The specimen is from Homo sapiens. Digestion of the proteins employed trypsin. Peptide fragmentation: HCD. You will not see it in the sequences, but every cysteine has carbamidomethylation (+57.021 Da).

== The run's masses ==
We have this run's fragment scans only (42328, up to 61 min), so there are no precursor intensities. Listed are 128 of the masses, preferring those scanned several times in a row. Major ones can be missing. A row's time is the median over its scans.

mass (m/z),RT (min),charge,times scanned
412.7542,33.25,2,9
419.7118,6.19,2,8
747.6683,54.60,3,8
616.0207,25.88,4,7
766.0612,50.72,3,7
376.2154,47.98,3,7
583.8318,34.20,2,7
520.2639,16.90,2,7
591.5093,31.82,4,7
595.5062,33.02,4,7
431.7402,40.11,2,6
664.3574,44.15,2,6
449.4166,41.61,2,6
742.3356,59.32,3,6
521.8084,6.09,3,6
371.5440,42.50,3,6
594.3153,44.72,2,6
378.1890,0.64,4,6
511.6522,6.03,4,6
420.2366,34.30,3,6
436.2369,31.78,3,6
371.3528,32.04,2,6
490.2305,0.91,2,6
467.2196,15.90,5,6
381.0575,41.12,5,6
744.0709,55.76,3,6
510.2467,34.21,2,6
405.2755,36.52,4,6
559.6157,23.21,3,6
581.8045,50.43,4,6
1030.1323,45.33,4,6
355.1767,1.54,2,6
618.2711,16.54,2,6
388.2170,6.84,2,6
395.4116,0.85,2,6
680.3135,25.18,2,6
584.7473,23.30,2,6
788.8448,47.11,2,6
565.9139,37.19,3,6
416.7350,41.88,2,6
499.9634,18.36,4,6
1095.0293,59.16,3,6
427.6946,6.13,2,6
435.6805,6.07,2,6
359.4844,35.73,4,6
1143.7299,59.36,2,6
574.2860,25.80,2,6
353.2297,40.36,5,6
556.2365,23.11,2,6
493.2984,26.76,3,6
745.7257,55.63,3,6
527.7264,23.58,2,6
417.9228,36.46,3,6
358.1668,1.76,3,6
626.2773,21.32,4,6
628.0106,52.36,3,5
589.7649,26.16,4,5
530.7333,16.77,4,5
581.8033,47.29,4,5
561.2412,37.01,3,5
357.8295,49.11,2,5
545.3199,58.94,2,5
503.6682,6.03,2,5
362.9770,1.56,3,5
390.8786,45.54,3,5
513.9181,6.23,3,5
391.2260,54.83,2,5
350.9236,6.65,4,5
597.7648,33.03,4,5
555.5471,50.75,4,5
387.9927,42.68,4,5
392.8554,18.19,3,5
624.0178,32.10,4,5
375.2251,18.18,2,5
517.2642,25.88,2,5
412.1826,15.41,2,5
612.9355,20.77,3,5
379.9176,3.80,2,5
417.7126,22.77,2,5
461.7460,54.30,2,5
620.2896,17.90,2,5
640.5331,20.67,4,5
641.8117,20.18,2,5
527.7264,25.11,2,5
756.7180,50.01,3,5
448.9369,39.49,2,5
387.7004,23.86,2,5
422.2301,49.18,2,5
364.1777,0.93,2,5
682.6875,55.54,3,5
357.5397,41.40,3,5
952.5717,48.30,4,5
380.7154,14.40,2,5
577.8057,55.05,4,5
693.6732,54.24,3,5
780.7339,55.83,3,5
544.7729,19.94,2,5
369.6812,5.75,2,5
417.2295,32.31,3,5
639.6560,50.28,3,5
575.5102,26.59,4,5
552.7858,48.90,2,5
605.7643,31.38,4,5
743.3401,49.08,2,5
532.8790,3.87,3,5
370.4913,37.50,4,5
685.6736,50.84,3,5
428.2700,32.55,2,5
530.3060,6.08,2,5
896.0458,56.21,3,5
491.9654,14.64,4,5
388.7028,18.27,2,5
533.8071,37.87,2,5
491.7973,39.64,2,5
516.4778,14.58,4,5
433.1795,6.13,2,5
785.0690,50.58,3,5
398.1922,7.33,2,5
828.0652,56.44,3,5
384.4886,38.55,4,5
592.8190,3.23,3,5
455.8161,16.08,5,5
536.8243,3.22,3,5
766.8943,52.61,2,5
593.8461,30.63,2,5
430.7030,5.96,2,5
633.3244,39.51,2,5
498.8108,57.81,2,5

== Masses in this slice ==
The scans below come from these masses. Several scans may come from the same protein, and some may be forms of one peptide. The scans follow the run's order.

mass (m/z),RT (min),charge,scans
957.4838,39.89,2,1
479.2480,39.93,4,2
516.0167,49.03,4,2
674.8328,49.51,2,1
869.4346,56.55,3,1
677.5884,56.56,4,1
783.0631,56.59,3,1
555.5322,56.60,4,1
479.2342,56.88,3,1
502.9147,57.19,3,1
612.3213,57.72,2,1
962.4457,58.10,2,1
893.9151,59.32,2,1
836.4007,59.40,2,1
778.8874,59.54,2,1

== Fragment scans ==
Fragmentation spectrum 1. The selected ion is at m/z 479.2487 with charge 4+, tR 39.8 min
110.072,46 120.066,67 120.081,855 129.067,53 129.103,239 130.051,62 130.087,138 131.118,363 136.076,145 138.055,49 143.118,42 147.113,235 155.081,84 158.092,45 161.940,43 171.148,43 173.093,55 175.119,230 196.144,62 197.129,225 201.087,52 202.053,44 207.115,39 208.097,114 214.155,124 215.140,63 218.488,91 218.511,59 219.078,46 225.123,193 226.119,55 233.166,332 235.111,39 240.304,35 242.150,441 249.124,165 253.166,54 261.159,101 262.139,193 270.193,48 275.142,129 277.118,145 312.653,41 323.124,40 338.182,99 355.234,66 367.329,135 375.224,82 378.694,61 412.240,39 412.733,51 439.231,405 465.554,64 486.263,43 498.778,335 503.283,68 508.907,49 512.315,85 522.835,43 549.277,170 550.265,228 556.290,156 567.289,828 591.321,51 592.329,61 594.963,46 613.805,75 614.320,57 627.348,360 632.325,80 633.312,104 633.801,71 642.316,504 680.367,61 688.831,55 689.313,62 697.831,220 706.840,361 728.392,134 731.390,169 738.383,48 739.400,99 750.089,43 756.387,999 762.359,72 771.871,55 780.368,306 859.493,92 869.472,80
Proposed peptide: LQLFEGDDHKVEQLDK [99%]
Ion assignments:
- 147.113: y_1
- 262.139: y_2
- 375.224: y_3
- 503.283: y_4
- 632.325: y_5
- 731.390: y_6
- 859.493: y_7
- 498.778: y_8 2+
- 556.290: y_9 2+
- 613.805: y_10 2+
- 642.316: y_11 2+
- 706.840: y_12 2+
- 780.368: y_13 2+
- 242.150: b_2
- 355.234: b_3
- 129.103: y_1-H2O
- 130.087: y_1-NH3
- 633.801: y_11-NH3 2+
- 225.123: b_2-NH3
- 614.320: b_5-NH3
- 633.312: b_11-NH3 2+
- 697.831: b_12-NH3 2+
- 214.155: a_2
- 110.072: imm H
- 120.081: imm F

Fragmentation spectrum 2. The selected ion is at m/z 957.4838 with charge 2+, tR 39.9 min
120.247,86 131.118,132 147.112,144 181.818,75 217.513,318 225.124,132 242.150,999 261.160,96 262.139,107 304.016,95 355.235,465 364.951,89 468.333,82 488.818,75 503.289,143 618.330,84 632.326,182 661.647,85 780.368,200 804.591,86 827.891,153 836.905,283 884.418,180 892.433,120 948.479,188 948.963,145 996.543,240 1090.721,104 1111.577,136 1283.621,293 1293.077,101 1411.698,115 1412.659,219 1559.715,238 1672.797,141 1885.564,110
The same neutral mass as scan 1, in a different charge state and at about the same time. Shared peaks include scan 1's b_2, b_3, y_1, y_2, y_4, y_5 and y_13 2+.
Proposed peptide: LQLFEGDDHKVEQLDK [99%]
Ion assignments:
- 147.112: y_1
- 262.139: y_2
- 503.289: y_4
- 632.326: y_5
- 996.543: y_8
- 1111.577: y_9
- 1283.621: y_11
- 1412.659: y_12
- 1559.715: y_13
- 780.368: y_13 2+
- 1672.797: y_14
- 836.905: y_14 2+
- 242.150: b_2
- 355.235: b_3
- 1411.698: b_12
- 884.418: b_15 2+
- 827.891: y_14-H2O 2+
- 892.433: y_15-NH3 2+
- 225.124: b_2-NH3
- 948.479: p-H2O 2+
- 948.963: p-NH3 2+
- 261.160: internal-LF

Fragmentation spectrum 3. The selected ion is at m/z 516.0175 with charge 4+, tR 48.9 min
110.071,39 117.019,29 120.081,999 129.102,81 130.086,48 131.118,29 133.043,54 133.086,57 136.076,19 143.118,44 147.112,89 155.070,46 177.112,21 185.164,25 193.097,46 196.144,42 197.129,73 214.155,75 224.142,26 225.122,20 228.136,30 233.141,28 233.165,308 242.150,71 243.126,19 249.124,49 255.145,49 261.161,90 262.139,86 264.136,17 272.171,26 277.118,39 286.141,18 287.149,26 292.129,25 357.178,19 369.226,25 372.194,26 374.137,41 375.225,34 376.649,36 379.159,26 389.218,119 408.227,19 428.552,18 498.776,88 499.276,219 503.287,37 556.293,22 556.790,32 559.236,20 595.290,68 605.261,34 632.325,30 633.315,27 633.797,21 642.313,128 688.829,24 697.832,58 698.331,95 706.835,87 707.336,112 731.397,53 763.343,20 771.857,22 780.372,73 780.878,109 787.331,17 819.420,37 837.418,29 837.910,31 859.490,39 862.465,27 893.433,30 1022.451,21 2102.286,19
Against scan 1, the neutral mass is about 147.08 Da heavier. Shared peaks include that scan's y_5, y_6, y_7, y_8 2+, y_9 2+, y_11 2+, y_12 2+ and y_13 2+. Moved by the same mass: that scan's b_2 to 389.218 (b_3 here).
Proposed peptide: FLQLFEGDDHKVEQLDK [99%]
Ion assignments:
- 147.112: y_1
- 262.139: y_2
- 375.225: y_3
- 503.287: y_4
- 632.325: y_5
- 731.397: y_6
- 859.490: y_7
- 498.776: y_8 2+
- 556.293: y_9 2+
- 642.313: y_11 2+
- 428.552: y_11 3+
- 706.835: y_12 2+
- 780.372: y_13 2+
- 261.161: b_2
- 389.218: b_3
- 129.102: y_1-H2O
- 130.086: y_1-NH3
- 633.315: y_11-H2O 2+
- 633.797: y_11-NH3 2+
- 697.832: y_12-H2O 2+
- 698.331: y_12-NH3 2+
- 771.857: y_13-NH3 2+
- 372.194: b_3-NH3
- 233.165: a_2
- 214.155: internal-LQ-CO
- 242.150: internal-LQ
- 249.124: internal-FE-CO
- 277.118: internal-FE
- 357.178: internal-VEQ
- 110.071: imm H
- 120.081: imm F
- 707.336: y_12 2+ iso1
- 780.878: y_13 2+ iso1

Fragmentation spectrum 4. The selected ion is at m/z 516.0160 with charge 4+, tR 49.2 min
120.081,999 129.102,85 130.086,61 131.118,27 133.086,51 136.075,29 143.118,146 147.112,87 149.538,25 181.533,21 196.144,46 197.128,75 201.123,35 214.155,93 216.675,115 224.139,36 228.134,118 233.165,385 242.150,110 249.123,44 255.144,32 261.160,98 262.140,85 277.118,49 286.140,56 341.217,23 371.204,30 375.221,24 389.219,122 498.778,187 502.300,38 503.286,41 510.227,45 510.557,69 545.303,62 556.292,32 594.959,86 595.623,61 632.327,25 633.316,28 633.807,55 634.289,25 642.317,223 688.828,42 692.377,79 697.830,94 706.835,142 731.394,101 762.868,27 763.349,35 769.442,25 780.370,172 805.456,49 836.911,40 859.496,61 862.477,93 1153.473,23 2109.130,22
Same precursor as scan 3 and at about the same time. Recurring here: scan 3's y_5, y_6, y_7, y_8 2+, y_9 2+, y_11 2+, y_12 2+ and y_13 2+.
Proposed peptide: FLQLFEGDDHKVEQLDK [99%]
Ion assignments:
- 147.112: y_1
- 262.140: y_2
- 375.221: y_3
- 503.286: y_4
- 632.327: y_5
- 731.394: y_6
- 859.496: y_7
- 498.778: y_8 2+
- 556.292: y_9 2+
- 642.317: y_11 2+
- 706.835: y_12 2+
- 780.370: y_13 2+
- 836.911: y_14 2+
- 261.160: b_2
- 389.219: b_3
- 502.300: b_4
- 129.102: y_1-H2O
- 130.086: y_1-NH3
- 633.316: y_11-H2O 2+
- 633.807: y_11-NH3 2+
- 697.830: y_12-H2O 2+
- 371.204: b_3-H2O
- 233.165: a_2
- 214.155: internal-LQ-CO
- 242.150: internal-LQ
- 249.123: internal-FE-CO
- 277.118: internal-FE
- 120.081: imm F

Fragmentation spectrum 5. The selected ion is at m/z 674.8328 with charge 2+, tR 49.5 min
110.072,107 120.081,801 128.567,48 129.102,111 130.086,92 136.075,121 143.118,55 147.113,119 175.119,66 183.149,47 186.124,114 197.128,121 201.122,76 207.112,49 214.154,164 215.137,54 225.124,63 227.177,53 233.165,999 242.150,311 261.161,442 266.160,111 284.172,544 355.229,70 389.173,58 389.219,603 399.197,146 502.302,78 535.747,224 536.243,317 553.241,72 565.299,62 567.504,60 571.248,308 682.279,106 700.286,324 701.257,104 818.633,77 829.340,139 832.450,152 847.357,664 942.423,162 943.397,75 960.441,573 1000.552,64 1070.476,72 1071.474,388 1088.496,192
Compared with scan 4, this peptide measures about 712.38 Da lighter. The peaks in common include scan 4's b_2, b_3, b_4 and y_1.
Proposed peptide: FLQLFEGDDHK [99%]
Ion assignments:
- 147.113: y_1
- 284.172: y_2
- 399.197: y_3
- 571.248: y_5
- 700.286: y_6
- 847.357: y_7
- 960.441: y_8
- 1088.496: y_9
- 261.161: b_2
- 389.219: b_3
- 502.302: b_4
- 129.102: y_1-H2O
- 130.086: y_1-NH3
- 266.160: y_2-H2O
- 553.241: y_5-H2O
- 682.279: y_6-H2O
- 829.340: y_7-H2O
- 942.423: y_8-H2O
- 1070.476: y_9-H2O
- 1071.474: y_9-NH3
- 535.747: y_9-H2O 2+
- 536.243: y_9-NH3 2+
- 233.165: a_2
- 214.154: internal-LQ-CO
- 242.150: internal-LQ
- 110.072: imm H
- 120.081: imm F

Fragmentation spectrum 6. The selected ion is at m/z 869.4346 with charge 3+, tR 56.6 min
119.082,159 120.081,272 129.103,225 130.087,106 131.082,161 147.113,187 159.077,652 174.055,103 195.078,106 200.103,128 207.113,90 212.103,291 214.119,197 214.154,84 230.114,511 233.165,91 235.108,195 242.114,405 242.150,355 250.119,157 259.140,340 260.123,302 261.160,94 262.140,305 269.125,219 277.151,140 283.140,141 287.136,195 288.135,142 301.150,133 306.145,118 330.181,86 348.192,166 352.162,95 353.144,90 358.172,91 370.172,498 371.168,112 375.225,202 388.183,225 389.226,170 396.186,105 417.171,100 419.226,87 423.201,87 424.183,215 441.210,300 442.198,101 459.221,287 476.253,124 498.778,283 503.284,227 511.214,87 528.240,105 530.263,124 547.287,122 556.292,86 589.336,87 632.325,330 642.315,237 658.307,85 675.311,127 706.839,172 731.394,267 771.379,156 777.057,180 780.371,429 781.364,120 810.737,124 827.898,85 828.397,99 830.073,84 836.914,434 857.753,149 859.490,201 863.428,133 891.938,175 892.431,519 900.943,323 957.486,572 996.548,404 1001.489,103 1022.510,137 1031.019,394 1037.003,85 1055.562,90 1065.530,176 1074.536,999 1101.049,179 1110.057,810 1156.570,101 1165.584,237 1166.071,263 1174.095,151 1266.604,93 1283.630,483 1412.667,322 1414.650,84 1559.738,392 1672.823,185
Compared with scan 3, this peptide measures about 545.24 Da heavier. The peaks in common include that scan's y_5, y_6, y_7, y_8 2+, y_9 2+, y_11 2+, y_12 2+ and y_13 2+.
Proposed peptide: TGTQASFLQLFEGDDHKVEQLDK [99%]
Ion assignments:
- 147.113: y_1
- 262.140: y_2
- 375.225: y_3
- 503.284: y_4
- 632.325: y_5
- 731.394: y_6
- 859.490: y_7
- 996.548: y_8
- 498.778: y_8 2+
- 556.292: y_9 2+
- 1283.630: y_11
- 642.315: y_11 2+
- 1412.667: y_12
- 706.839: y_12 2+
- 1559.738: y_13
- 780.371: y_13 2+
- 1672.823: y_14
- 836.914: y_14 2+
- 900.943: y_15 2+
- 957.486: y_16 2+
- 1031.019: y_17 2+
- 1074.536: y_18 2+
- 1110.057: y_19 2+
- 1174.095: y_20 2+
- 159.077: b_2
- 260.123: b_3
- 388.183: b_4
- 459.221: b_5
- 129.103: y_1-H2O
- 130.087: y_1-NH3
- 547.287: y_9-H2O 2+
- 1266.604: y_11-NH3
- 828.397: y_14-NH3 2+
- 891.938: y_15-H2O 2+
- 892.431: y_15-NH3 2+
- 1022.510: y_17-NH3 2+
- 1065.530: y_18-H2O 2+
- 1101.049: y_19-H2O 2+
- 242.114: b_3-H2O
- 370.172: b_4-H2O
- 441.210: b_5-H2O
- 442.198: b_5-NH3
- 528.240: b_6-H2O
- 675.311: b_7-H2O
- 131.082: a_2
- 863.428: p-H2O 3+
- 200.103: internal-QA
- 207.113: internal-SF-CO
- 212.103: internal-TQ-H2O
- 214.154: internal-LQ-CO
- 230.114: internal-TQ
- 233.165: internal-FL-CO
- 235.108: internal-SF
- 242.150: internal-LQ
- 261.160: internal-FL
- 269.125: internal-GTQ-H2O
- 283.140: internal-TQA-H2O
- 287.136: internal-GTQ
- 288.135: internal-ASF-H2O
- 301.150: internal-TQA
- 306.145: internal-ASF
- 330.181: internal-SFL-H2O
- 348.192: internal-SFL
- 358.172: internal-GTQA
- 419.226: internal-ASFL
- 476.253: internal-SFLQ
- 120.081: imm F

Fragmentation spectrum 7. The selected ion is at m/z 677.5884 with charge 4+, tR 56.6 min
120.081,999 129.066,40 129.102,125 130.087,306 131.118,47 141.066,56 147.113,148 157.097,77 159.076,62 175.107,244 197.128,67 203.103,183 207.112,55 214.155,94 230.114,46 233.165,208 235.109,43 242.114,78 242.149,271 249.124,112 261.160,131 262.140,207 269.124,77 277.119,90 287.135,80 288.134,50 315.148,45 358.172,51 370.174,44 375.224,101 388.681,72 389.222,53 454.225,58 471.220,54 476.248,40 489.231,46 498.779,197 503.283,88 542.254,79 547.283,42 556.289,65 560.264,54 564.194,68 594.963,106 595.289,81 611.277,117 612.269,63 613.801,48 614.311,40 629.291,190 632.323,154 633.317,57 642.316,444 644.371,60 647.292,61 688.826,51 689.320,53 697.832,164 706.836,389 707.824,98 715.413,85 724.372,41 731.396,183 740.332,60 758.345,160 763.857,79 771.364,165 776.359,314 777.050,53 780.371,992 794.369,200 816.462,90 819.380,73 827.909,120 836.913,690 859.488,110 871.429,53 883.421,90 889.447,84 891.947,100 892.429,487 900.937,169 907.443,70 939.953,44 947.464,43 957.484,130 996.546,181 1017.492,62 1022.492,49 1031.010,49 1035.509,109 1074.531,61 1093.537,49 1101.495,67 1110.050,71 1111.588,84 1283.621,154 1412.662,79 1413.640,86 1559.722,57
Relative to scan 6, the neutral mass is about 101.04 Da heavier. Shared peaks include that scan's y_13, y_13 2+, y_14 2+, y_15 2+, y_16 2+, y_17 2+, y_18 2+ and y_19 2+. Moved by the same mass: that scan's b_4 to 489.231 (b_5 here), b_5 to 560.264 (b_6 here).
Proposed peptide: TTGTQASFLQLFEGDDHKVEQLDK [99%]
Ion assignments:
- 147.113: y_1
- 262.140: y_2
- 375.224: y_3
- 503.283: y_4
- 632.323: y_5
- 731.396: y_6
- 859.488: y_7
- 996.546: y_8
- 498.779: y_8 2+
- 556.289: y_9 2+
- 613.801: y_10 2+
- 1283.621: y_11
- 642.316: y_11 2+
- 1412.662: y_12
- 706.836: y_12 2+
- 1559.722: y_13
- 780.371: y_13 2+
- 836.913: y_14 2+
- 900.937: y_15 2+
- 957.484: y_16 2+
- 1031.010: y_17 2+
- 1074.531: y_18 2+
- 1110.050: y_19 2+
- 203.103: b_2
- 489.231: b_5
- 560.264: b_6
- 647.292: b_7
- 794.369: b_8
- 907.443: b_9
- 1035.509: b_10
- 129.102: y_1-H2O
- 130.087: y_1-NH3
- 614.311: y_5-H2O
- 547.283: y_9-H2O 2+
- 633.317: y_11-H2O 2+
- 697.832: y_12-H2O 2+
- 771.364: y_13-H2O 2+
- 827.909: y_14-H2O 2+
- 891.947: y_15-H2O 2+
- 892.429: y_15-NH3 2+
- 1022.492: y_17-NH3 2+
- 242.114: b_3-H2O
- 471.220: b_5-H2O
- 542.254: b_6-H2O
- 629.291: b_7-H2O
- 776.359: b_8-H2O
- 889.447: b_9-H2O
- 1017.492: b_10-H2O
- 175.107: a_2
- 141.066: internal-TG-H2O
- 159.076: internal-TG
- 207.112: internal-SF-CO
- 214.155: internal-LQ-CO
- 230.114: internal-TQ
- 233.165: internal-FL-CO
- 235.109: internal-SF
- 242.149: internal-LQ
- 249.124: internal-FE-CO
- 261.160: internal-FL
- 269.124: internal-GTQ-H2O
- 277.119: internal-FE
- 287.135: internal-GTQ
- 358.172: internal-GTQA
- 476.248: internal-SFLQ
- 120.081: imm F

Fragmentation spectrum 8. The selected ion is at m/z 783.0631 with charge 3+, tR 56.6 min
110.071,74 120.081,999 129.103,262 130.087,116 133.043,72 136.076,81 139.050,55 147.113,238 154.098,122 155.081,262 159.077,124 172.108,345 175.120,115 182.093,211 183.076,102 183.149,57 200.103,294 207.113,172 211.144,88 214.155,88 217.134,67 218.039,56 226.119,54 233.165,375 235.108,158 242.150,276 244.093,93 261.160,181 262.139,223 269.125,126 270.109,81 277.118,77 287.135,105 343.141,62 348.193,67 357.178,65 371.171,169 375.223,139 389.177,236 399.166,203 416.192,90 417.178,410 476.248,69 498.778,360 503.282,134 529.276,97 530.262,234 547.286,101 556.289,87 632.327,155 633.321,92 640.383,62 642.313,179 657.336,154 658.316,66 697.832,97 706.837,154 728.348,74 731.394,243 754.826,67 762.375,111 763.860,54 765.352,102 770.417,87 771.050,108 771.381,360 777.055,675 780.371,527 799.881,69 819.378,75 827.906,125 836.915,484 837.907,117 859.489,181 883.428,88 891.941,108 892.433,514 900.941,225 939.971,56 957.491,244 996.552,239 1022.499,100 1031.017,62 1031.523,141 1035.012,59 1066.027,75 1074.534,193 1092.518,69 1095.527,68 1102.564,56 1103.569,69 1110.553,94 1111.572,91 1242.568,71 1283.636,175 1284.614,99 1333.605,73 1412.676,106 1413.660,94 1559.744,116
Compared with scan 6, the neutral mass is about 259.11 Da lighter. Recurring here: scan 6's y_12 2+, y_13, y_13 2+, y_14 2+, y_15 2+, y_16 2+, y_17 2+ and y_18 2+. Shifted by that mass: that scan's b_5 to 200.103 (b_2 here).
Proposed peptide: QASFLQLFEGDDHKVEQLDK [99%]
Ion assignments:
- 147.113: y_1
- 262.139: y_2
- 375.223: y_3
- 503.282: y_4
- 632.327: y_5
- 731.394: y_6
- 859.489: y_7
- 996.552: y_8
- 498.778: y_8 2+
- 1111.572: y_9
- 556.289: y_9 2+
- 1283.636: y_11
- 642.313: y_11 2+
- 1412.676: y_12
- 706.837: y_12 2+
- 1559.744: y_13
- 780.371: y_13 2+
- 836.915: y_14 2+
- 900.941: y_15 2+
- 957.491: y_16 2+
- 1031.017: y_17 2+
- 1074.534: y_18 2+
- 200.103: b_2
- 287.135: b_3
- 547.286: b_5
- 129.103: y_1-H2O
- 130.087: y_1-NH3
- 633.321: y_11-H2O 2+
- 697.832: y_12-H2O 2+
- 827.906: y_14-H2O 2+
- 891.941: y_15-H2O 2+
- 892.433: y_15-NH3 2+
- 1022.499: y_17-NH3 2+
- 1066.027: y_18-NH3 2+
- 182.093: b_2-H2O
- 183.076: b_2-NH3
- 269.125: b_3-H2O
- 270.109: b_3-NH3
- 416.192: b_4-H2O
- 417.178: b_4-NH3
- 529.276: b_5-H2O
- 530.262: b_5-NH3
- 657.336: b_6-H2O
- 658.316: b_6-NH3
- 770.417: b_7-H2O
- 1103.569: b_10-H2O
- 1333.605: b_12-H2O
- 799.881: b_14-H2O 2+
- 1035.012: b_18-NH3 2+
- 1092.518: b_19-NH3 2+
- 172.108: a_2
- 777.055: p-H2O 3+
- 159.077: internal-AS
- 207.113: internal-SF-CO
- 214.155: internal-LQ-CO
- 233.165: internal-FL-CO
- 235.108: internal-SF
- 242.150: internal-LQ
- 261.160: internal-FL
- 277.118: internal-FE
- 348.193: internal-SFL
- 357.178: internal-VEQ
- 476.248: internal-SFLQ
- 110.071: imm H
- 120.081: imm F
- 1031.523: y_17 2+ iso1

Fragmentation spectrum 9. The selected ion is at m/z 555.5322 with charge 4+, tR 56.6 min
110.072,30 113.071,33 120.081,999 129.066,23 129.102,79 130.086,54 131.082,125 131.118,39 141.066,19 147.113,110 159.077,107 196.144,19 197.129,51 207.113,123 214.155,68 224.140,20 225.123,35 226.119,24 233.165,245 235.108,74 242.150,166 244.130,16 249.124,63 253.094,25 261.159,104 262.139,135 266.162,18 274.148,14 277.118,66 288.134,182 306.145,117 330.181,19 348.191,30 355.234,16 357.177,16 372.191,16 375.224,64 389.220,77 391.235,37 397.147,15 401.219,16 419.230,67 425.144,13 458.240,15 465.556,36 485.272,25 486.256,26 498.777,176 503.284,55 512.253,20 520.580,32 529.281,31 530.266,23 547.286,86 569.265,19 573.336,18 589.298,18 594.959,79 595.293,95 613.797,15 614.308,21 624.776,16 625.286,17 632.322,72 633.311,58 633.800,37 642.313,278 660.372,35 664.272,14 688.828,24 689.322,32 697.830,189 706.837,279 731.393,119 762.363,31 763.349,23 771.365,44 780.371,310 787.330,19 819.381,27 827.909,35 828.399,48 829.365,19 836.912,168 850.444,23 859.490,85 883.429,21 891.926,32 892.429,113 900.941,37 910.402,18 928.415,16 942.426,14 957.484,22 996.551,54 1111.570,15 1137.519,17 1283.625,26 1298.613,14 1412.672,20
Relative to scan 8, this peptide measures about 128.07 Da lighter. Shared peaks include scan 8's y_11, y_11 2+, y_12, y_12 2+, y_13 2+, y_14 2+, y_15 2+ and y_16 2+.
Proposed peptide: ASFLQLFEGDDHKVEQLDK [99%]
Ion assignments:
- 147.113: y_1
- 262.139: y_2
- 375.224: y_3
- 503.284: y_4
- 632.322: y_5
- 731.393: y_6
- 859.490: y_7
- 996.551: y_8
- 498.777: y_8 2+
- 1111.570: y_9
- 1283.625: y_11
- 642.313: y_11 2+
- 1412.672: y_12
- 706.837: y_12 2+
- 780.371: y_13 2+
- 520.580: y_13 3+
- 836.912: y_14 2+
- 900.941: y_15 2+
- 957.484: y_16 2+
- 159.077: b_2
- 306.145: b_3
- 419.230: b_4
- 547.286: b_5
- 660.372: b_6
- 129.102: y_1-H2O
- 130.086: y_1-NH3
- 244.130: y_2-H2O
- 485.272: y_4-H2O
- 486.256: y_4-NH3
- 614.308: y_5-H2O
- 633.311: y_11-H2O 2+
- 633.800: y_11-NH3 2+
- 697.830: y_12-H2O 2+
- 771.365: y_13-H2O 2+
- 827.909: y_14-H2O 2+
- 828.399: y_14-NH3 2+
- 892.429: y_15-NH3 2+
- 141.066: b_2-H2O
- 288.134: b_3-H2O
- 401.219: b_4-H2O
- 529.281: b_5-H2O
- 530.266: b_5-NH3
- 131.082: a_2
- 391.235: a_4
- 207.113: internal-SF-CO
- 214.155: internal-LQ-CO
- 233.165: internal-FL-CO
- 235.108: internal-SF
- 242.150: internal-LQ
- 249.124: internal-FE-CO
- 253.094: internal-DH
- 261.159: internal-FL
- 266.162: internal-HK
- 277.118: internal-FE
- 330.181: internal-SFL-H2O
- 348.191: internal-SFL
- 355.234: internal-LQL
- 357.177: internal-VEQ
- 389.220: internal-FLQ
- 425.144: internal-GDDH
- 110.072: imm H
- 120.081: imm F

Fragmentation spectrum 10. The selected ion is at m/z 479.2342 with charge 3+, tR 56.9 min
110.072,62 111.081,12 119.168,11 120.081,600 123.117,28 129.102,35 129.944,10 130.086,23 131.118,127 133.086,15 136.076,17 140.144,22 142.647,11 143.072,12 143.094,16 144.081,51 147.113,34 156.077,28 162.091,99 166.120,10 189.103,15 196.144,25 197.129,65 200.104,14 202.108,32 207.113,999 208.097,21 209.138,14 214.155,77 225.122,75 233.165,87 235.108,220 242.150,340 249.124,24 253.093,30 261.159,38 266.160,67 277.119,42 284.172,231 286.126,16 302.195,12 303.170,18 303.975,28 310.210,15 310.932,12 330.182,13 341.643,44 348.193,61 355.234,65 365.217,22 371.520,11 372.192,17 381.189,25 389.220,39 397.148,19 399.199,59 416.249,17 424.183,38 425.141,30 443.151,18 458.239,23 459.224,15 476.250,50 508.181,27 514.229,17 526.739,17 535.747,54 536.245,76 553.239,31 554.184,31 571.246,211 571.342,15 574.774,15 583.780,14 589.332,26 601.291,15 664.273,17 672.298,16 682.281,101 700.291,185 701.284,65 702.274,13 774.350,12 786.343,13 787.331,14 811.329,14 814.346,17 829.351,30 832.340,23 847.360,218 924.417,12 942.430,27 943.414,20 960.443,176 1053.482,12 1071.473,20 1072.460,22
Relative to scan 5, the neutral mass is about 87.03 Da heavier. Shared peaks include scan 5's y_1, y_2, y_3, y_5, y_6, y_7 and y_8. Shifted by that mass: that scan's b_2 to 348.193 (b_3 here), b_3 to 476.250 (b_4 here), b_4 to 589.332 (b_5 here).
Proposed peptide: SFLQLFEGDDHK [99%]
Ion assignments:
- 147.113: y_1
- 284.172: y_2
- 399.199: y_3
- 200.104: y_3 2+
- 514.229: y_4
- 571.246: y_5
- 286.126: y_5 2+
- 700.291: y_6
- 847.360: y_7
- 424.183: y_7 2+
- 960.443: y_8
- 601.291: y_10 2+
- 235.108: b_2
- 348.193: b_3
- 476.250: b_4
- 589.332: b_5
- 129.102: y_1-H2O
- 130.086: y_1-NH3
- 266.160: y_2-H2O
- 381.189: y_3-H2O
- 553.239: y_5-H2O
- 277.119: y_5-H2O 2+
- 682.281: y_6-H2O
- 341.643: y_6-H2O 2+
- 829.351: y_7-H2O
- 942.430: y_8-H2O
- 943.414: y_8-NH3
- 1071.473: y_9-NH3
- 535.747: y_9-H2O 2+
- 536.245: y_9-NH3 2+
- 330.182: b_3-H2O
- 458.239: b_4-H2O
- 459.224: b_4-NH3
- 207.113: a_2
- 214.155: internal-LQ-CO
- 233.165: internal-FL-CO
- 242.150: internal-LQ
- 253.093: internal-DH
- 261.159: internal-FL
- 355.234: internal-LQL
- 389.220: internal-FLQ
- 425.141: internal-GDDH
- 110.072: imm H
- 120.081: imm F

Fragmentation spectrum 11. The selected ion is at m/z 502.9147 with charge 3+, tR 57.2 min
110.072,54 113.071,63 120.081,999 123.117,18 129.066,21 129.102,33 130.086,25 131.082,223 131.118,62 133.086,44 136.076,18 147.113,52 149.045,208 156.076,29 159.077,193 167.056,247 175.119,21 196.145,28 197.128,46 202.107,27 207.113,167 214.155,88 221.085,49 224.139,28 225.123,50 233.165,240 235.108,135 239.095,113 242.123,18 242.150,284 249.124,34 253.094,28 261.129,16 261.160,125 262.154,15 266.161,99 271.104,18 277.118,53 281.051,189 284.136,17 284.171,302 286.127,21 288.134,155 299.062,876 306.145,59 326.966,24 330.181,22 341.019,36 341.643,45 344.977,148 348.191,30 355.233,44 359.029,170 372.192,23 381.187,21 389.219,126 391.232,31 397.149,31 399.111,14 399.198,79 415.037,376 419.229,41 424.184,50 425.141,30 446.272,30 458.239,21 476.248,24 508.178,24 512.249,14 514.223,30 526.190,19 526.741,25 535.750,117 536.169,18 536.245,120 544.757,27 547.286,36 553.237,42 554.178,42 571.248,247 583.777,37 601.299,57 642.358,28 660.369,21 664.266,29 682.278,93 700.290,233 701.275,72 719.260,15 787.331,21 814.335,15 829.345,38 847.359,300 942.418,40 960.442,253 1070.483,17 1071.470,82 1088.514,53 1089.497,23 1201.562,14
Relative to scan 10, the neutral mass is about 71.04 Da heavier. Shared peaks include that scan's y_4, y_5, y_5 2+, y_6, y_7, y_7 2+, y_8 and y_10 2+. Shifted by that mass: scan 10's b_2 to 306.145 (b_3 here), b_3 to 419.229 (b_4 here), b_4 to 547.286 (b_5 here), b_5 to 660.369 (b_6 here).
Proposed peptide: ASFLQLFEGDDHK [99%]
Ion assignments:
- 147.113: y_1
- 284.171: y_2
- 399.198: y_3
- 514.223: y_4
- 571.248: y_5
- 286.127: y_5 2+
- 700.290: y_6
- 847.359: y_7
- 424.184: y_7 2+
- 960.442: y_8
- 544.757: y_9 2+
- 601.299: y_10 2+
- 159.077: b_2
- 306.145: b_3
- 419.229: b_4
- 547.286: b_5
- 660.369: b_6
- 129.102: y_1-H2O
- 130.086: y_1-NH3
- 266.161: y_2-H2O
- 381.187: y_3-H2O
- 553.237: y_5-H2O
- 277.118: y_5-H2O 2+
- 682.278: y_6-H2O
- 341.643: y_6-H2O 2+
- 829.345: y_7-H2O
- 1070.483: y_9-H2O
- 1071.470: y_9-NH3
- 535.750: y_9-H2O 2+
- 536.245: y_9-NH3 2+
- 288.134: b_3-H2O
- 642.358: b_6-H2O
- 131.082: a_2
- 391.232: a_4
- 207.113: internal-SF-CO
- 214.155: internal-LQ-CO
- 233.165: internal-FL-CO
- 235.108: internal-SF
- 242.150: internal-LQ
- 253.094: internal-DH
- 261.160: internal-FL
- 330.181: internal-SFL-H2O
- 348.191: internal-SFL
- 355.233: internal-LQL
- 389.219: internal-FLQ
- 425.141: internal-GDDH
- 476.248: internal-SFLQ
- 110.072: imm H
- 120.081: imm F

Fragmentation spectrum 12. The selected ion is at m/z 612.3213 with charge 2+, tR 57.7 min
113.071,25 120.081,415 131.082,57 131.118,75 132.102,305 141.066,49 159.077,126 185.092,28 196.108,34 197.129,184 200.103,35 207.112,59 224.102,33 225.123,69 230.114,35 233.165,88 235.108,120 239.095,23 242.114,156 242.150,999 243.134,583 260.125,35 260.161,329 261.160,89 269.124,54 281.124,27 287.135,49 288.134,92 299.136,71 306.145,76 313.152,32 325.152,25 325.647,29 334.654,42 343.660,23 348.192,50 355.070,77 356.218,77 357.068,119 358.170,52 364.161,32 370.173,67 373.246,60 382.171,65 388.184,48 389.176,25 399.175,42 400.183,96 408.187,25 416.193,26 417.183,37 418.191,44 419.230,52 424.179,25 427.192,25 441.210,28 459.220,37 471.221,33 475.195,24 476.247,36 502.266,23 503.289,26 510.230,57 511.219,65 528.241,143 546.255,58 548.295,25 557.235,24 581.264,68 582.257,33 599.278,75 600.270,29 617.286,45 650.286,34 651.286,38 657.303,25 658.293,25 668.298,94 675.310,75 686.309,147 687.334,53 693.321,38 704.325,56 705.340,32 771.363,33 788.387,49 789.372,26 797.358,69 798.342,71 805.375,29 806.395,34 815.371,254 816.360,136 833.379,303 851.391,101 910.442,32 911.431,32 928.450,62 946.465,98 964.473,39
Proposed peptide: GTTGTQASFLQL [99%]
Ion assignments:
- 132.102: y_1
- 260.161: y_2
- 373.246: y_3
- 159.077: b_2
- 260.125: b_3
- 418.191: b_5
- 546.255: b_6
- 617.286: b_7
- 704.325: b_8
- 851.391: b_9
- 964.473: b_10
- 242.150: y_2-H2O
- 243.134: y_2-NH3
- 356.218: y_3-NH3
- 503.289: y_4-NH3
- 141.066: b_2-H2O
- 242.114: b_3-H2O
- 299.136: b_4-H2O
- 400.183: b_5-H2O
- 528.241: b_6-H2O
- 599.278: b_7-H2O
- 600.270: b_7-NH3
- 686.309: b_8-H2O
- 833.379: b_9-H2O
- 946.465: b_10-H2O
- 131.082: a_2
- 200.103: internal-QA
- 207.112: internal-SF-CO
- 230.114: internal-TQ
- 233.165: internal-FL-CO
- 235.108: internal-SF
- 261.160: internal-FL
- 269.124: internal-GTQ-H2O
- 287.135: internal-GTQ
- 288.134: internal-ASF-H2O
- 306.145: internal-ASF
- 348.192: internal-SFL
- 358.170: internal-GTQA
- 388.184: internal-TGTQ
- 419.230: internal-ASFL
- 120.081: imm F

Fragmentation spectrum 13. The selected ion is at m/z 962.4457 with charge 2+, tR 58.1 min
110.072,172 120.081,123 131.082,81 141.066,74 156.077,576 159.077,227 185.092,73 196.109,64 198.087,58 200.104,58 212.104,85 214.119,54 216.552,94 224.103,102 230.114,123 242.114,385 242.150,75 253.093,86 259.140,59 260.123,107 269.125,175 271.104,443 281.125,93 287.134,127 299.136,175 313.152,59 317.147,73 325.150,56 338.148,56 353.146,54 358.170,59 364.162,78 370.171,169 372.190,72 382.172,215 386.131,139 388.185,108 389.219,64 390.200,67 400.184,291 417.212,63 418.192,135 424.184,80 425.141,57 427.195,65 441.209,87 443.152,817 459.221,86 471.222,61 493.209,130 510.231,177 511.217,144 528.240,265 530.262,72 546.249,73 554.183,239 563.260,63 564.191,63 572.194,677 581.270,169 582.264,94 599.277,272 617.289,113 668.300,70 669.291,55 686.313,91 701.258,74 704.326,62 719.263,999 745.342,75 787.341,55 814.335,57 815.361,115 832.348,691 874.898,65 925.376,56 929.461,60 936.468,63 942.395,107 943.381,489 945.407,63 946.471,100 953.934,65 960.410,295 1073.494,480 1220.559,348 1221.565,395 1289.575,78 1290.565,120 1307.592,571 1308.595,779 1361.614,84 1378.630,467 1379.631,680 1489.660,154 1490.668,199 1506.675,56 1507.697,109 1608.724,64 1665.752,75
Against scan 12, the neutral mass is about 700.25 Da heavier. Shared peaks include scan 12's b_2, b_3, b_5, b_6, b_7 and b_8. Shifted by that mass: that scan's y_1 to 832.348 (y_7 here), y_2 to 960.410 (y_8 here), y_3 to 1073.494 (y_9 here).
Proposed peptide: GTTGTQASFLQLFEGDDH [99%]
Ion assignments:
- 156.077: y_1
- 271.104: y_2
- 386.131: y_3
- 443.152: y_4
- 572.194: y_5
- 719.263: y_6
- 832.348: y_7
- 960.410: y_8
- 1073.494: y_9
- 1220.559: y_10
- 1307.592: y_11
- 1378.630: y_12
- 1506.675: y_13
- 159.077: b_2
- 260.123: b_3
- 317.147: b_4
- 418.192: b_5
- 546.249: b_6
- 617.289: b_7
- 704.326: b_8
- 253.093: y_2-H2O
- 425.141: y_4-H2O
- 554.183: y_5-H2O
- 701.258: y_6-H2O
- 814.335: y_7-H2O
- 942.395: y_8-H2O
- 943.381: y_8-NH3
- 1289.575: y_11-H2O
- 1290.565: y_11-NH3
- 1361.614: y_12-NH3
- 1489.660: y_13-NH3
- 745.342: y_13-NH3 2+
- 874.898: y_16-NH3 2+
- 141.066: b_2-H2O
- 242.114: b_3-H2O
- 299.136: b_4-H2O
- 400.184: b_5-H2O
- 528.240: b_6-H2O
- 599.277: b_7-H2O
- 686.313: b_8-H2O
- 946.471: b_10-H2O
- 131.082: a_2
- 390.200: a_5
- 953.934: p-NH3 2+
- 200.104: internal-QA
- 212.104: internal-TQ-H2O
- 230.114: internal-TQ
- 242.150: internal-LQ
- 269.125: internal-GTQ-H2O
- 287.134: internal-GTQ
- 358.170: internal-GTQA
- 388.185: internal-TGTQ
- 389.219: internal-FLQ
- 110.072: imm H
- 120.081: imm F
- 1221.565: y_10 iso1
- 1308.595: y_11 iso1
- 1379.631: y_12 iso1
- 1490.668: y_13-NH3 iso1

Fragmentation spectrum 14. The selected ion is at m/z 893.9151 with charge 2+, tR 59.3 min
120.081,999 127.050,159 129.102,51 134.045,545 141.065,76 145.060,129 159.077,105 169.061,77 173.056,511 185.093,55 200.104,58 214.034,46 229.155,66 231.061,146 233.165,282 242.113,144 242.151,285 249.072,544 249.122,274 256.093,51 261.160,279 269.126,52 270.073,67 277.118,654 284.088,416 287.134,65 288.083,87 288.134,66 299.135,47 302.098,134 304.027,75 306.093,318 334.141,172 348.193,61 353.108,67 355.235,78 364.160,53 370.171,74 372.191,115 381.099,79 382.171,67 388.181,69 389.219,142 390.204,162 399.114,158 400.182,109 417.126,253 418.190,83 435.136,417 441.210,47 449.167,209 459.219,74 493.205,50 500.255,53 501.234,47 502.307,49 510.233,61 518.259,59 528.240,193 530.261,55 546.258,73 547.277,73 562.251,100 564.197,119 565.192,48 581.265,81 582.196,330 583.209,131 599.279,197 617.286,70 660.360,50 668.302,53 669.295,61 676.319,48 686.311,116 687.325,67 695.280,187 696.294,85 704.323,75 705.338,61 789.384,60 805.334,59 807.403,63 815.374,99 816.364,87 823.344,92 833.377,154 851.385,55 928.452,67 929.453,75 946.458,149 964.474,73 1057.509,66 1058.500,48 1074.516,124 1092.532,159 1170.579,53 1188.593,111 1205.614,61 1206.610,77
Against scan 13, this peptide measures about 137.06 Da lighter. Recurring here: that scan's b_2, b_5, b_6, b_7 and b_8. Shifted by that mass: scan 13's y_2 to 134.045 (y_1 here), y_3 to 249.072 (y_2 here), y_4 to 306.093 (y_3 here), y_5 to 435.136 (y_4 here), y_6 to 582.196 (y_5 here).
Proposed peptide: GTTGTQASFLQLFEGDD [99%]
Ion assignments:
- 134.045: y_1
- 249.072: y_2
- 306.093: y_3
- 435.136: y_4
- 582.196: y_5
- 695.280: y_6
- 823.344: y_7
- 159.077: b_2
- 418.190: b_5
- 546.258: b_6
- 617.286: b_7
- 704.323: b_8
- 851.385: b_9
- 964.474: b_10
- 1092.532: b_11
- 1205.614: b_12
- 231.061: y_2-H2O
- 288.083: y_3-H2O
- 417.126: y_4-H2O
- 564.197: y_5-H2O
- 805.334: y_7-H2O
- 141.065: b_2-H2O
- 242.113: b_3-H2O
- 299.135: b_4-H2O
- 400.182: b_5-H2O
- 528.240: b_6-H2O
- 599.279: b_7-H2O
- 686.311: b_8-H2O
- 833.377: b_9-H2O
- 946.458: b_10-H2O
- 1074.516: b_11-H2O
- 1188.593: b_12-NH3
- 518.259: a_6
- 145.060: internal-GD-CO
- 173.056: internal-GD
- 200.104: internal-QA
- 233.165: internal-FL-CO
- 242.151: internal-LQ
- 249.122: internal-FE-CO
- 261.160: internal-FL
- 269.126: internal-GTQ-H2O
- 277.118: internal-FE
- 284.088: internal-EGD-H2O
- 287.134: internal-GTQ
- 302.098: internal-EGD
- 334.141: internal-FEG
- 348.193: internal-SFL
- 355.235: internal-LQL
- 372.191: internal-LFE-H2O
- 388.181: internal-TGTQ
- 389.219: internal-FLQ
- 390.204: internal-LFE
- 449.167: internal-FEGD
- 120.081: imm F
- 1206.610: b_12 iso1

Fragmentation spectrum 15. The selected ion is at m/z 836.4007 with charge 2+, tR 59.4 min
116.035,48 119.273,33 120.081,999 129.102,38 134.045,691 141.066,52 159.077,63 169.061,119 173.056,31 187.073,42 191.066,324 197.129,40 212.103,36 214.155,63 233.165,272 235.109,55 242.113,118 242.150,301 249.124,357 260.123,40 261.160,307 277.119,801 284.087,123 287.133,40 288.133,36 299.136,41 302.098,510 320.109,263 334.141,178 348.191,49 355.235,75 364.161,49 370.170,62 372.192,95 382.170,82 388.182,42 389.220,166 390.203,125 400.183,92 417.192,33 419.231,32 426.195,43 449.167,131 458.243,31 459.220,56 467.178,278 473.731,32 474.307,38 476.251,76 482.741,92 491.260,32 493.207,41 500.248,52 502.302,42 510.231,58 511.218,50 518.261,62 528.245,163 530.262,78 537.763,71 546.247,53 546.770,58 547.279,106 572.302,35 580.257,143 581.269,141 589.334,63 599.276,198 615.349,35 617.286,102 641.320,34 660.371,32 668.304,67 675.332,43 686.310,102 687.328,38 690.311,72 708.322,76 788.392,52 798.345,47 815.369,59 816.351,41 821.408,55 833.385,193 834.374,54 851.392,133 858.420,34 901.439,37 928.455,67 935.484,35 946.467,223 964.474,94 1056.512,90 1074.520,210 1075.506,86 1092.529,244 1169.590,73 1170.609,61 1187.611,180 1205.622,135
Against scan 14, the neutral mass is about 115.03 Da lighter. Shared peaks include that scan's b_2, b_6, b_7, b_9, b_10, b_11, b_12 and y_1. Moved by the same mass: scan 14's y_3 to 191.066 (y_2 here), y_4 to 320.109 (y_3 here), y_5 to 467.178 (y_4 here), y_6 to 580.257 (y_5 here), y_7 to 708.322 (y_6 here).
Proposed peptide: GTTGTQASFLQLFEGD [99%]
Ion assignments:
- 134.045: y_1
- 191.066: y_2
- 320.109: y_3
- 467.178: y_4
- 580.257: y_5
- 708.322: y_6
- 821.408: y_7
- 159.077: b_2
- 260.123: b_3
- 546.247: b_6
- 617.286: b_7
- 851.392: b_9
- 964.474: b_10
- 1092.529: b_11
- 1205.622: b_12
- 116.035: y_1-H2O
- 173.056: y_2-H2O
- 302.098: y_3-H2O
- 449.167: y_4-H2O
- 690.311: y_6-H2O
- 141.066: b_2-H2O
- 242.113: b_3-H2O
- 299.136: b_4-H2O
- 400.183: b_5-H2O
- 528.245: b_6-H2O
- 599.276: b_7-H2O
- 686.310: b_8-H2O
- 833.385: b_9-H2O
- 834.374: b_9-NH3
- 946.467: b_10-H2O
- 1074.520: b_11-H2O
- 1075.506: b_11-NH3
- 1187.611: b_12-H2O
- 518.261: a_6
- 169.061: internal-EG-H2O
- 187.073: internal-EG
- 214.155: internal-LQ-CO
- 233.165: internal-FL-CO
- 235.109: internal-SF
- 242.150: internal-LQ
- 249.124: internal-FE-CO
- 261.160: internal-FL
- 277.119: internal-FE
- 287.133: internal-GTQ
- 334.141: internal-FEG
- 348.191: internal-SFL
- 355.235: internal-LQL
- 372.192: internal-LFE-H2O
- 388.182: internal-TGTQ
- 389.220: internal-FLQ
- 390.203: internal-LFE
- 419.231: internal-ASFL
- 476.251: internal-SFLQ
- 502.302: internal-FLQL
- 120.081: imm F

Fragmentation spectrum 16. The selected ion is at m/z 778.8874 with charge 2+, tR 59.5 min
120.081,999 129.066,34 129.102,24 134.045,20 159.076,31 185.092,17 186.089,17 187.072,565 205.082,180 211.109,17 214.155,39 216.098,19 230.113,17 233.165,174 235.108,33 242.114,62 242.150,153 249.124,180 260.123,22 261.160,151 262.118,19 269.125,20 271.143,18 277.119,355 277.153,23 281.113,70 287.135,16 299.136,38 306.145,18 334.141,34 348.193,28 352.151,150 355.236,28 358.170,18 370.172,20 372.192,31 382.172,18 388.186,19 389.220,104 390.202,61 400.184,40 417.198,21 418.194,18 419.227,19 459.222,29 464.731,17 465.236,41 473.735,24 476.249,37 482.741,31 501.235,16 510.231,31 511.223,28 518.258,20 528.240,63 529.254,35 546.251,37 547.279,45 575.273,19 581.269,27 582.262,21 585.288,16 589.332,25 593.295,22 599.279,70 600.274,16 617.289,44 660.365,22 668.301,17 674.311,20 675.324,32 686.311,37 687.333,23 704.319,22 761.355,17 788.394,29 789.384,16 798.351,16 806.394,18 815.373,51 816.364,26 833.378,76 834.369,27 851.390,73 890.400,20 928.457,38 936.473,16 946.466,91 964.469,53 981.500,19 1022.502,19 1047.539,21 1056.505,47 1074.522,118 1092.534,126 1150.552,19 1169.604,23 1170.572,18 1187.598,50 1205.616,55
Against scan 15, this peptide measures about 115.03 Da lighter. Recurring here: that scan's b_2, b_3, b_6, b_7, b_9, b_10, b_11 and b_12. Shifted by that mass: that scan's y_3 to 205.082 (y_2 here), y_4 to 352.151 (y_3 here), y_5 to 465.236 (y_4 here), y_6 to 593.295 (y_5 here).
Proposed peptide: GTTGTQASFLQLFEG [99%]
Ion assignments:
- 205.082: y_2
- 352.151: y_3
- 465.236: y_4
- 593.295: y_5
- 159.076: b_2
- 260.123: b_3
- 418.194: b_5
- 546.251: b_6
- 617.289: b_7
- 704.319: b_8
- 851.390: b_9
- 964.469: b_10
- 1092.534: b_11
- 1205.616: b_12
- 187.072: y_2-H2O
- 334.141: y_3-H2O
- 242.114: b_3-H2O
- 299.136: b_4-H2O
- 400.184: b_5-H2O
- 528.240: b_6-H2O
- 599.279: b_7-H2O
- 686.311: b_8-H2O
- 833.378: b_9-H2O
- 834.369: b_9-NH3
- 946.466: b_10-H2O
- 1074.522: b_11-H2O
- 1187.598: b_12-H2O
- 390.202: a_5
- 518.258: a_6
- 936.473: a_10
- 214.155: internal-LQ-CO
- 230.113: internal-TQ
- 233.165: internal-FL-CO
- 235.108: internal-SF
- 242.150: internal-LQ
- 249.124: internal-FE-CO
- 261.160: internal-FL
- 269.125: internal-GTQ-H2O
- 277.119: internal-FE
- 287.135: internal-GTQ
- 306.145: internal-ASF
- 348.193: internal-SFL
- 355.236: internal-LQL
- 358.170: internal-GTQA
- 388.186: internal-TGTQ
- 389.220: internal-FLQ
- 419.227: internal-ASFL
- 476.249: internal-SFLQ
- 120.081: imm F

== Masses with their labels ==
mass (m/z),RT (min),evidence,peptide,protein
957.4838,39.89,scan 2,LQLFEGDDHKVEQLDK,ADSL
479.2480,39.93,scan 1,LQLFEGDDHKVEQLDK,ADSL
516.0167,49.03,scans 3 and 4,FLQLFEGDDHKVEQLDK,ADSL
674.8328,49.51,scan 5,FLQLFEGDDHK,ADSL
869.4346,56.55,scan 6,TGTQASFLQLFEGDDHKVEQLDK,ADSL
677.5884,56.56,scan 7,TTGTQASFLQLFEGDDHKVEQLDK,ADSL
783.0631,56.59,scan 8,QASFLQLFEGDDHKVEQLDK,ADSL
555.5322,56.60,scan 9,ASFLQLFEGDDHKVEQLDK,ADSL
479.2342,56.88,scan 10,SFLQLFEGDDHK,ADSL
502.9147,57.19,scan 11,ASFLQLFEGDDHK,ADSL
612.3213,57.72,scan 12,GTTGTQASFLQL,ADSL
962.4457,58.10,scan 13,GTTGTQASFLQLFEGDDH,ADSL
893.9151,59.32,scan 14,GTTGTQASFLQLFEGDD,ADSL
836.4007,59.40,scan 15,GTTGTQASFLQLFEGD,ADSL
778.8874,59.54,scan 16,GTTGTQASFLQLFEG,ADSL

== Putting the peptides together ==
- Scans 1, 2, 3, 4, 5, 6, 7, 8, 9, 10, 11, 12, 13, 14, 15 and 16: 14 peptides of Adenylosuccinate lyase (ADSL, P30566). These scans cover residues 200-224 of its 484 residues.